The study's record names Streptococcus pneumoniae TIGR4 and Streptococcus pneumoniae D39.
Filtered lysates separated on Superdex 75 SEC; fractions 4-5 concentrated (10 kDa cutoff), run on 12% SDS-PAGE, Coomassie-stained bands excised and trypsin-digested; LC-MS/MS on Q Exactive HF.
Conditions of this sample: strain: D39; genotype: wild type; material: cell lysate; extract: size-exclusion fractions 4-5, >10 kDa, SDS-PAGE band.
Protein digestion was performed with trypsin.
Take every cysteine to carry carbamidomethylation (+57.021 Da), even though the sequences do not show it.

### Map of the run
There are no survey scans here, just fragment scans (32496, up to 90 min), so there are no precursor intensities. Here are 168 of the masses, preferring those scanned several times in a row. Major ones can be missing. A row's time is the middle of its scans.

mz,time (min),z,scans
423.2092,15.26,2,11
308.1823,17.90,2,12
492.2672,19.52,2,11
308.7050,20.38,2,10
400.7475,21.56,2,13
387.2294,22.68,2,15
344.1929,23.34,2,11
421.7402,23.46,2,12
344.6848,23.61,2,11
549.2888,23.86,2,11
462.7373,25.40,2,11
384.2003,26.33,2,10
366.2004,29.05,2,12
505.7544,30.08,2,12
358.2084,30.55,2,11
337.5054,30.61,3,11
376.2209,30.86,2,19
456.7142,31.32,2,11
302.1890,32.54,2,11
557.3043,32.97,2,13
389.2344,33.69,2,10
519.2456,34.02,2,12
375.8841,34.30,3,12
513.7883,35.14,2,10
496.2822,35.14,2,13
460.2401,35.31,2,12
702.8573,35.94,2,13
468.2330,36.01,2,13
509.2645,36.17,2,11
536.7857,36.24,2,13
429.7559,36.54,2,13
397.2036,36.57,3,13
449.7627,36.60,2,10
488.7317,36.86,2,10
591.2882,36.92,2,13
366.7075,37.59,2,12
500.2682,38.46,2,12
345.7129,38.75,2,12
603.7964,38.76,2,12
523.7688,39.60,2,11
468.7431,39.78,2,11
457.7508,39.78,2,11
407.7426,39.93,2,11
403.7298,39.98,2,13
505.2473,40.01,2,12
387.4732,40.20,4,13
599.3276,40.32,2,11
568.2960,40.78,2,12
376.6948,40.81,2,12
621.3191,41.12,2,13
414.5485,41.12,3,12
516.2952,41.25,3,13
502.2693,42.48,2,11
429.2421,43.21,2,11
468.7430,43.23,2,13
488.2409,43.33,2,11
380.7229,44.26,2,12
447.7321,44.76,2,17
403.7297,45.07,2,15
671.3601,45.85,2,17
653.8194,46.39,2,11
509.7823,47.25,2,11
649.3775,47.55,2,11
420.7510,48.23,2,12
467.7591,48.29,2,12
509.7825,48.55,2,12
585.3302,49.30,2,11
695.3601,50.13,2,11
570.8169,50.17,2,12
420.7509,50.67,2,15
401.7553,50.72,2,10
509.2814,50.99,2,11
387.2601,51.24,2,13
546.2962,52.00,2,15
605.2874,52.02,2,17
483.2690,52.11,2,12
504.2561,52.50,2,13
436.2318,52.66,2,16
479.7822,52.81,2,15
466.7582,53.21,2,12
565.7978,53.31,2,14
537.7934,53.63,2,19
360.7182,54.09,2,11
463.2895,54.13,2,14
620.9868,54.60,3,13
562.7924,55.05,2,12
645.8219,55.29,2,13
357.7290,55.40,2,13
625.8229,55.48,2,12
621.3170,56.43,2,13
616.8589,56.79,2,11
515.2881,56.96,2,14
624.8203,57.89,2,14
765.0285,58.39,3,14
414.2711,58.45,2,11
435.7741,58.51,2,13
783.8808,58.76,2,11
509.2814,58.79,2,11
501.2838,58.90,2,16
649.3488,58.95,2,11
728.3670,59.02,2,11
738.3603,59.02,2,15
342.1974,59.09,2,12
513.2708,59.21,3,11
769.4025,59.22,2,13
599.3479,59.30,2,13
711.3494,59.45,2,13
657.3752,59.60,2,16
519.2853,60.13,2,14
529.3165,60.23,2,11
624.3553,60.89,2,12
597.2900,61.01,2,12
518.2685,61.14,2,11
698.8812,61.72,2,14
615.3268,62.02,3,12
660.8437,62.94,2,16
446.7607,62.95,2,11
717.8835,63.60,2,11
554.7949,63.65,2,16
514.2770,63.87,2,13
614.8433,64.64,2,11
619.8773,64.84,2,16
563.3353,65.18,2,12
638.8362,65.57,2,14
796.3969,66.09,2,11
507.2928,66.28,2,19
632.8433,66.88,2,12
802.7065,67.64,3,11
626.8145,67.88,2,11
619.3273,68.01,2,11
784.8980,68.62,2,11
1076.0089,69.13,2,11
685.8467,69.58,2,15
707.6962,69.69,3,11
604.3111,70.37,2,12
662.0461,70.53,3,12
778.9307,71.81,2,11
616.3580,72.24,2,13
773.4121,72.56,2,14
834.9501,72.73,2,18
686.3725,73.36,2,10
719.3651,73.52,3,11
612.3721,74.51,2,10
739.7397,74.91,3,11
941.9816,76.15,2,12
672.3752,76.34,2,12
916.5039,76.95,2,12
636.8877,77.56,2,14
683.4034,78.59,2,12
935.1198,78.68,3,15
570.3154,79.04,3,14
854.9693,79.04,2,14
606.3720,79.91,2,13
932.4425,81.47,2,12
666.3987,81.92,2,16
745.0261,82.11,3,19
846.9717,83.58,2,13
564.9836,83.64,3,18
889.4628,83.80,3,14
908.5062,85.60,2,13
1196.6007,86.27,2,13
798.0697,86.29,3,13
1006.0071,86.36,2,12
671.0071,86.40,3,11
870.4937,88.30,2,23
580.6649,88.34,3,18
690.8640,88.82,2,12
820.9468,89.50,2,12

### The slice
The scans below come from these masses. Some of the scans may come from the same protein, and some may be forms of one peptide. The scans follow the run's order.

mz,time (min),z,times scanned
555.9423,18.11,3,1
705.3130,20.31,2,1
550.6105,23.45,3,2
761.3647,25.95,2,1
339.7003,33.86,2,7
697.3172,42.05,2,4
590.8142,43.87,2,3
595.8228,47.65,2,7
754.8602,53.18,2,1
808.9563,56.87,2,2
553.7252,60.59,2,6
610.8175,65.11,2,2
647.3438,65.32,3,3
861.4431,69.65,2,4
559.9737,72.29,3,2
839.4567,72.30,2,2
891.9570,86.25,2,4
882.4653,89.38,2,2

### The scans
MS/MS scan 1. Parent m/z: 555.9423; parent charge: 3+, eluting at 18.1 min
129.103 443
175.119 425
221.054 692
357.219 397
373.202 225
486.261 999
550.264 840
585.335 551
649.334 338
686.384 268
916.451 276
Peak labels:
* 175.119 = y1
* 550.264 = y4
* 649.334 = y5
* 129.103 = b2^2
* 585.335 = b5
* 686.384 = b6
ID: KKAEQTDDTVEVM[Oxidation]R [99%]
Protein: a variant or close relative of DhaL domain-containing protein (SP_0443, A0A0H2UNS2)

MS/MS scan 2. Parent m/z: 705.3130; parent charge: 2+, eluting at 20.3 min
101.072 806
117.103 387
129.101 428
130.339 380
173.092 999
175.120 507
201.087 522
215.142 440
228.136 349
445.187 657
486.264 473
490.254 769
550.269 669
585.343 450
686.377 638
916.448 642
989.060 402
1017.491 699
Peak labels:
* 175.120 = y1
* 550.269 = y4
* 201.087 = b2
* 486.264 = y4-CH4SO
* 1017.491 = y9-CH4SO
* 173.092 = a2
* 101.072 = imm Q
ID: AEQTDDTVEVM[Oxidation]R [90%]
Protein: a variant or close relative of DhaL domain-containing protein (SP_0443, A0A0H2UNS2)

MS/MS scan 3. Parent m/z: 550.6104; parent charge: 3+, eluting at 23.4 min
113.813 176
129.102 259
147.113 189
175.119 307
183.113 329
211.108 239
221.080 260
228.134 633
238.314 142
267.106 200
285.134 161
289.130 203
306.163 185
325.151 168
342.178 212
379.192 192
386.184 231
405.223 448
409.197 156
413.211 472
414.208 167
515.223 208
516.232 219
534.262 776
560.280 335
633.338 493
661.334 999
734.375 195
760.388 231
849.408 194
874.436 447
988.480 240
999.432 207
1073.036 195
Against scan 1, the neutral mass is about 16.00 Da lighter. The peaks in common include scan 1's b2^2 and y1. Moved by the same mass: scan 1's y4 to 534.262, y5 to 633.338.
Peak labels:
* 175.119 = y1
* 306.163 = y2
* 405.223 = y3
* 534.262 = y4
* 633.338 = y5
* 734.375 = y6
* 849.408 = y7
* 129.102 = b2^2
* 289.130 = y2-NH3
ID: KKAEQTDDTVEVMR [99%]
Protein: a variant or close relative of DhaL domain-containing protein (SP_0443, A0A0H2UNS2)
Probably co-isolated: LNNVTFHEK, charge 2, m/z 551.29; its peaks: y1 147.113, b2 228.134, b3 342.178, y3 413.211, y4 560.280, y7 874.436, y8 988.480

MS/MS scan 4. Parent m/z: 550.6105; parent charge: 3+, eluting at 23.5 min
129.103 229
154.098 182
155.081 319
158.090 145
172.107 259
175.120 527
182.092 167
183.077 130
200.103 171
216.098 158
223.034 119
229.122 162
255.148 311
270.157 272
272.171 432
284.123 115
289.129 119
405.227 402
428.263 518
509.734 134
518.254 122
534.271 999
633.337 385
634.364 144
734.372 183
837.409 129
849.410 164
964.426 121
Same precursor as scan 3 and at about the same time. Recurring here: that scan's b2^2, y1, y3, y4, y5, y6 and y7.
Peak labels:
* 175.120 = y1
* 405.227 = y3
* 534.271 = y4
* 633.337 = y5
* 734.372 = y6
* 849.410 = y7
* 964.426 = y8
* 129.103 = b2^2
* 158.090 = y1-NH3
* 289.129 = y2-NH3
ID: KKAEQTDDTVEVMR [99%]
Protein: a variant or close relative of DhaL domain-containing protein (SP_0443, A0A0H2UNS2)

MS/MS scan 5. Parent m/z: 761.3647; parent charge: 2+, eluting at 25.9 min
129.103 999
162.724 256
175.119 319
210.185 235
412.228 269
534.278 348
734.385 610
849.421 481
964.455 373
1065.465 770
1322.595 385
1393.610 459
Relative to scan 3, this peptide measures about 128.09 Da lighter. The peaks in common include that scan's y1, y6 and y7.
Peak labels:
* 175.119 = y1
* 534.278 = y4
* 734.385 = y6
* 849.421 = y7
* 964.455 = y8
* 1322.595 = y11
* 1393.610 = y12
ID: KAEQTDDTVEVMR [99%]
Protein: a variant or close relative of DhaL domain-containing protein (SP_0443, A0A0H2UNS2)

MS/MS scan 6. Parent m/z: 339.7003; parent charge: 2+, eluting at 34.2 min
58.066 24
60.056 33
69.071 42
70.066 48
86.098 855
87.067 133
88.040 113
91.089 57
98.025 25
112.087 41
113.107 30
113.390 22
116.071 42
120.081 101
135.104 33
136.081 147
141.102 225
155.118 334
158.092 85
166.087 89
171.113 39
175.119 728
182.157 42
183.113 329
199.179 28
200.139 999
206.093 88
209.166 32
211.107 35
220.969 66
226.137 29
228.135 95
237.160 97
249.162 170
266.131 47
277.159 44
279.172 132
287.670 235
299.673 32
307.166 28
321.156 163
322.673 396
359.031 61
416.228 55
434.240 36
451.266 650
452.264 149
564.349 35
Peak labels: nothing assigned
ID: none found

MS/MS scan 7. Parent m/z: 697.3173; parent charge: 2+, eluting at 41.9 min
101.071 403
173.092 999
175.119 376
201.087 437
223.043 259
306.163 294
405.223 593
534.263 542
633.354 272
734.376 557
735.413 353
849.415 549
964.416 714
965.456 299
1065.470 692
Compared with scan 5, this peptide measures about 128.09 Da lighter. Recurring here: scan 5's y1, y6 and y7.
Peak labels:
* 175.119 = y1
* 306.163 = y2
* 405.223 = y3
* 534.263 = y4
* 734.376 = y6
* 849.415 = y7
* 964.416 = y8
* 1065.470 = y9
* 201.087 = b2
* 173.092 = a2
* 101.071 = imm Q
ID: AEQTDDTVEVMR [99%]
Protein: a variant or close relative of DhaL domain-containing protein (SP_0443, A0A0H2UNS2)

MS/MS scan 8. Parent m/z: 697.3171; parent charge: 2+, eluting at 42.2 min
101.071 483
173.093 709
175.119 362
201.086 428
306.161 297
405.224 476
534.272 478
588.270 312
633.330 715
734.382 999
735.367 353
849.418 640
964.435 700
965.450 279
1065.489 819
Same precursor as scan 7 and at about the same time. The peaks in common include that scan's y1, y2, y3, y4, y6, y7, y8 and y9.
Peak labels:
* 175.119 = y1
* 306.161 = y2
* 405.224 = y3
* 534.272 = y4
* 633.330 = y5
* 734.382 = y6
* 849.418 = y7
* 964.435 = y8
* 1065.489 = y9
* 201.086 = b2
* 588.270 = y10-H2O^2
* 173.093 = a2
* 101.071 = imm Q
ID: AEQTDDTVEVMR [99%]
Protein: a variant or close relative of DhaL domain-containing protein (SP_0443, A0A0H2UNS2)

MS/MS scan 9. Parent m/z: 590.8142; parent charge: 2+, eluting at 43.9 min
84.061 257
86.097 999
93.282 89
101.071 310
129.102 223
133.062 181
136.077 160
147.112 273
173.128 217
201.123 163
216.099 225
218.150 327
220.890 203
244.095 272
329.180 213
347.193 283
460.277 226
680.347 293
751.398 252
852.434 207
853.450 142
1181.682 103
Peak labels:
* 147.112 = y1
* 218.150 = y2
* 347.193 = y3
* 460.277 = y4
* 751.398 = y7
* 852.434 = y8
* 201.123 = b2
* 329.180 = b3
* 129.102 = y1-H2O
* 173.128 = a2
* 216.099 = internal SQ
* 86.097 = imm L/I
* 101.071 = imm Q
* 136.077 = imm Y
ID: ISQTAGYIEAK [99%]
Protein: UDP-N-acetylglucosamine 1-carboxyvinyltransferase 1 (murA1, Q97NQ4)

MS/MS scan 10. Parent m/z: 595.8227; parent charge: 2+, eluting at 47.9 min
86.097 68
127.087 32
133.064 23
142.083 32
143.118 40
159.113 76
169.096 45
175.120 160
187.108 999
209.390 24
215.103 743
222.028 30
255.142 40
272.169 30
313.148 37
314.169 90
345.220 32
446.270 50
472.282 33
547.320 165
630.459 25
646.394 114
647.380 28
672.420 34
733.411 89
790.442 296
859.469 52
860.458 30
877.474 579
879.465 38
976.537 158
Peak labels:
* 175.120 = y1
* 345.220 = y3
* 446.270 = y4
* 547.320 = y5
* 646.394 = y6
* 733.411 = y7
* 790.442 = y8
* 877.474 = y9
* 976.537 = y10
* 215.103 = b2
* 314.169 = b3
* 859.469 = y9-H2O
* 860.458 = y9-NH3
* 187.108 = a2
ID: DVVSGSVTTAVR [99%]
Protein: DhaL domain-containing protein (SP_0443, A0A0H2UNS2)

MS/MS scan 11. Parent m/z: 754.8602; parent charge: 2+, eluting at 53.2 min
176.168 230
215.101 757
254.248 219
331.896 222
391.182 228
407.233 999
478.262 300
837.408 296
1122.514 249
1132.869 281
Peak labels:
* 407.233 = y3
* 478.262 = y4
* 837.408 = y7
* 1122.514 = y10
* 215.101 = b2
ID: VDATGDITEEAPYK [90%]
Protein: UDP-N-acetylglucosamine 1-carboxyvinyltransferase 1 (murA1, Q97NQ4)

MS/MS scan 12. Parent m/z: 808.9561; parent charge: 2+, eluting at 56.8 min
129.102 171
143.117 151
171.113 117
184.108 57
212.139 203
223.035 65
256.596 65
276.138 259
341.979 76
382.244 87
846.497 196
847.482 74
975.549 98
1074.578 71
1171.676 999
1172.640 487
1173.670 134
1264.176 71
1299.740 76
Peak labels:
* 846.497 = y8
* 975.549 = y9
* 1171.676 = y11
* 1299.740 = y12
* 171.113 = b2
* 382.244 = b4-CH4SO
* 143.117 = a2
* 276.138 = internal M[Oxidation]K
ID: AVM[Oxidation]KPVEGTILTVSR [90%]
Protein: DhaL domain-containing protein (SP_0443, A0A0H2UNS2)

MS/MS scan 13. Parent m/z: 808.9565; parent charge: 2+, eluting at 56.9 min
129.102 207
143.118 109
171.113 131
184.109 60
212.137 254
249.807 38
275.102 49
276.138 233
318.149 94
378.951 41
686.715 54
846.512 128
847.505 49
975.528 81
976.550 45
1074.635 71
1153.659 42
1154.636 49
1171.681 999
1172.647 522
Same precursor as scan 12 and at about the same time. Shared peaks include that scan's b2, y8, y9 and y11.
Peak labels:
* 846.512 = y8
* 975.528 = y9
* 1074.635 = y10
* 1171.681 = y11
* 171.113 = b2
* 318.149 = b3
* 1153.659 = y11-H2O
* 1154.636 = y11-NH3
* 143.118 = a2
* 276.138 = internal M[Oxidation]K
ID: AVM[Oxidation]KPVEGTILTVSR [90%]
Protein: DhaL domain-containing protein (SP_0443, A0A0H2UNS2)

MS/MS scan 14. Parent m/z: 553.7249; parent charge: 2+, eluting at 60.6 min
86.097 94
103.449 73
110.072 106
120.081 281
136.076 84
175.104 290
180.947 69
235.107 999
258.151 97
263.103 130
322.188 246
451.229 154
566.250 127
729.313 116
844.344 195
Peak labels:
* 322.188 = y2
* 451.229 = y3
* 566.250 = y4
* 729.313 = y5
* 844.344 = y6
* 263.103 = b2
* 235.107 = a2
* 120.081 = imm F
* 136.076 = imm Y
ID: DFDYDEFR [99%]
Protein: DhaL domain-containing protein (SP_0443, A0A0H2UNS2)

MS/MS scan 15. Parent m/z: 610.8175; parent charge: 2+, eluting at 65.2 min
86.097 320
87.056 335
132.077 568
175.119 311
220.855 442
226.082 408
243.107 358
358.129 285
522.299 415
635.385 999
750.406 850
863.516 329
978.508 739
Peak labels:
* 175.119 = y1
* 522.299 = y4
* 635.385 = y5
* 750.406 = y6
* 978.508 = y8
* 243.107 = b2
* 358.129 = b3
* 226.082 = b2-NH3
* 87.056 = a1
* 86.097 = imm L/I
ID: NQDLDLAYLR [80%]; else NQDIDLAYLR [15%]
Protein: Uncharacterized RNA methyltransferase SP_1029 (SP_1029, Q97R12) (or a close relative)

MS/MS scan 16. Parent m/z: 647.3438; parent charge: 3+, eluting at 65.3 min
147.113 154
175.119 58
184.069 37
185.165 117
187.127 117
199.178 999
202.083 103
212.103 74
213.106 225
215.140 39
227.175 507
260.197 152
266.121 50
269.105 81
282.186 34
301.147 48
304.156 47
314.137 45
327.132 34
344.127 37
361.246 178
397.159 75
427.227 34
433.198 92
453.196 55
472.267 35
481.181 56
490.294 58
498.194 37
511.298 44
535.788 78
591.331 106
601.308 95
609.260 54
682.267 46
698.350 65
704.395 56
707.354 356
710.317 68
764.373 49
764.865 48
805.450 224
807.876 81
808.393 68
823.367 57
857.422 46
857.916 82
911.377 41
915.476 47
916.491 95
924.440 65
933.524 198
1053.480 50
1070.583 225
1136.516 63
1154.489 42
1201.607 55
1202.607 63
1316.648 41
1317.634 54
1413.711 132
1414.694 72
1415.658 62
Peak labels:
* 147.113 = y1
* 260.197 = y2
* 361.246 = y3
* 490.294 = y4
* 591.331 = y5
* 933.524 = y8
* 1070.583 = y9
* 535.788 = y9^2
* 1201.607 = y10
* 601.308 = y10^2
* 1316.648 = y11
* 1413.711 = y12
* 707.354 = y12^2
* 764.373 = y13^2
* 857.422 = y15^2
* 227.175 = b2
* 472.267 = y4-H2O
* 916.491 = y8-NH3
* 698.350 = y12-H2O^2
* 199.178 = a2
* 184.069 = internal SN-H2O
* 202.083 = internal SN
* 212.103 = internal NP
* 215.140 = internal TL
* 269.105 = internal MH
* 301.147 = internal VSN
* 327.132 = internal NPD
* 344.127 = internal PDM
* 857.916 = y15^2+i
* 1202.607 = y10+i
ID: ILVSNPDMHQTLTETLK [99%]
Protein: DhaL domain-containing protein (SP_0443, A0A0H2UNS2)

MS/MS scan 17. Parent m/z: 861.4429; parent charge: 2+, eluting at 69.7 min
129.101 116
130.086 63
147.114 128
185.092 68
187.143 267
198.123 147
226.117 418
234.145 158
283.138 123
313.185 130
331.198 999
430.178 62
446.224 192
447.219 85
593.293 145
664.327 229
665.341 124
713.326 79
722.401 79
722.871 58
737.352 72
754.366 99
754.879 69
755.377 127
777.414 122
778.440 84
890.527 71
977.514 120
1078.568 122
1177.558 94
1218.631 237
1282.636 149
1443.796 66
Peak labels:
* 147.114 = y1
* 234.145 = y2
* 331.198 = y3
* 446.224 = y4
* 593.293 = y5
* 664.327 = y6
* 777.414 = y7
* 1078.568 = y10
* 1282.636 = y12
* 754.366 = y14^2
* 129.101 = y1-H2O
* 130.086 = y1-NH3
* 313.185 = y3-H2O
* 1218.631 = y12-CH4SO
* 187.143 = a2
* 185.092 = internal PS
* 198.123 = internal PQ-CO
* 226.117 = internal PQ
* 283.138 = internal PQG
* 430.178 = internal PQGM[Oxidation]
ID: TLPQGM[Oxidation]TSLLAFDPSK [99%]
Protein: DhaL domain-containing protein (SP_0443, A0A0H2UNS2)

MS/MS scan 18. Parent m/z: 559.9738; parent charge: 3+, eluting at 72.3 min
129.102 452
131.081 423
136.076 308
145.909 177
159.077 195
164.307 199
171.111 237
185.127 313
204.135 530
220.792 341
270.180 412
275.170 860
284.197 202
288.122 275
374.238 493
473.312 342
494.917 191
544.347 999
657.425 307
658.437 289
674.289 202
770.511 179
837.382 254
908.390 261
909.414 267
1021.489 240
Peak labels:
* 204.135 = y2
* 275.170 = y3
* 374.238 = y4
* 473.312 = y5
* 544.347 = y6
* 657.425 = y7
* 770.511 = y8
* 159.077 = b2
* 288.122 = b3
* 674.289 = b6
* 908.390 = b8
* 1021.489 = b9
* 129.102 = y1-H2O
* 131.081 = a2
* 171.111 = internal AV
* 185.127 = internal AL
* 270.180 = internal AVV
* 284.197 = internal IAV
* 136.076 = imm Y
ID: SAEEKEYALIAVVAGK [99%]
Protein: DhaL domain-containing protein (SP_0443, A0A0H2UNS2)

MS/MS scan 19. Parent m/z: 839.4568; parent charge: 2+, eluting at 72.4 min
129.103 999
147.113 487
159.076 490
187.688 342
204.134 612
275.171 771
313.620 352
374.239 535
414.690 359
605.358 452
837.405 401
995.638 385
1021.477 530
Same neutral mass as scan 18, at another charge and at about the same time. The peaks in common include that scan's b2, b9, y2, y3 and y4.
Peak labels:
* 147.113 = y1
* 204.134 = y2
* 275.171 = y3
* 374.239 = y4
* 159.076 = b2
* 1021.477 = b9
* 129.103 = y1-H2O
ID: SAEEKEYALIAVVAGK [90%]
Protein: DhaL domain-containing protein (SP_0443, A0A0H2UNS2)

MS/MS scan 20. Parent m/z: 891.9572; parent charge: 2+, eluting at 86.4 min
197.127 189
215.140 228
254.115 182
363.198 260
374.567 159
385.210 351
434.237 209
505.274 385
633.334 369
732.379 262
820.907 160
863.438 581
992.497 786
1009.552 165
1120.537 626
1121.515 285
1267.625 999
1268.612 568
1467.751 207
Peak labels:
* 363.198 = y3
* 434.237 = y4
* 505.274 = y5
* 633.334 = y6
* 863.438 = y8
* 992.497 = y9
* 1120.537 = y10
* 1267.625 = y11
* 1467.751 = y13
* 215.140 = b2
* 197.127 = b2-H2O
* 385.210 = b4-H2O
ID: ITTSLFQEMVQAASTR [99%]
Protein: DhaL domain-containing protein (SP_0443, A0A0H2UNS2)

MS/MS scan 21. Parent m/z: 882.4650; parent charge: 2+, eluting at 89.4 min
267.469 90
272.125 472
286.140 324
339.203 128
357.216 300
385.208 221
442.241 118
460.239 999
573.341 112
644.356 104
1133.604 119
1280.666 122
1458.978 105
Peak labels:
* 460.239 = y4
* 644.356 = y6
* 1133.604 = y10
* 1280.666 = y11
* 272.125 = b3
* 385.208 = b4
* 357.216 = a4
* 286.140 = internal DGL
ID: VDGLVFFVENALPSEK [90%]
Protein: Uncharacterized RNA methyltransferase SP_1029 (SP_1029, Q97R12) (or a close relative)

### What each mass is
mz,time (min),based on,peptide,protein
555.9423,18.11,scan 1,KKAEQTDDTVEVM[Oxidation]R,a variant or close relative of DhaL domain-containing protein (A0A0H2UNS2)
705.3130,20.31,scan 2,AEQTDDTVEVM[Oxidation]R,a variant or close relative of DhaL domain-containing protein (A0A0H2UNS2)
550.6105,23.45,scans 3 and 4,KKAEQTDDTVEVMR,a variant or close relative of DhaL domain-containing protein (A0A0H2UNS2)
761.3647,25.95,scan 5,KAEQTDDTVEVMR,a variant or close relative of DhaL domain-containing protein (A0A0H2UNS2)
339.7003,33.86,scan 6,not assigned,-
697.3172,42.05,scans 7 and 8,AEQTDDTVEVMR,a variant or close relative of DhaL domain-containing protein (A0A0H2UNS2)
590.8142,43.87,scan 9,ISQTAGYIEAK,murA1
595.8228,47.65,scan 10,DVVSGSVTTAVR,DhaL domain-containing protein (A0A0H2UNS2)
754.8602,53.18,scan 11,VDATGDITEEAPYK,murA1
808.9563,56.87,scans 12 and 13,AVM[Oxidation]KPVEGTILTVSR,DhaL domain-containing protein (A0A0H2UNS2)
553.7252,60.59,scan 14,DFDYDEFR,DhaL domain-containing protein (A0A0H2UNS2)
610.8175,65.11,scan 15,NQDLDLAYLR (I or L uncertain),SP_1029 (or a close relative)
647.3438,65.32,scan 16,ILVSNPDMHQTLTETLK,DhaL domain-containing protein (A0A0H2UNS2)
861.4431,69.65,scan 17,TLPQGM[Oxidation]TSLLAFDPSK,DhaL domain-containing protein (A0A0H2UNS2)
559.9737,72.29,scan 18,SAEEKEYALIAVVAGK,DhaL domain-containing protein (A0A0H2UNS2)
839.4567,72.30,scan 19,SAEEKEYALIAVVAGK,DhaL domain-containing protein (A0A0H2UNS2)
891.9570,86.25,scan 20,ITTSLFQEMVQAASTR,DhaL domain-containing protein (A0A0H2UNS2)
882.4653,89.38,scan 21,VDGLVFFVENALPSEK,SP_1029 (or a close relative)

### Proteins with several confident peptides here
- Scans 1, 2, 3, 4, 5, 7, 8, 10, 12, 13, 14, 16, 17, 18, 19 and 20: 10 peptides of DhaL domain-containing protein (SP_0443, A0A0H2UNS2) or of its close relatives.
- Scans 9 and 11: 2 peptides of UDP-N-acetylglucosamine 1-carboxyvinyltransferase 1 (murA1, Q97NQ4). These scans cover residues 77-90 and 141-151 of its 427 residues.
- Scans 15 and 21: 2 peptides of Uncharacterized RNA methyltransferase SP_1029 (SP_1029, Q97R12). These scans cover residues 25-40 and 68-77 of its 543 residues. Each could also come from a close relative.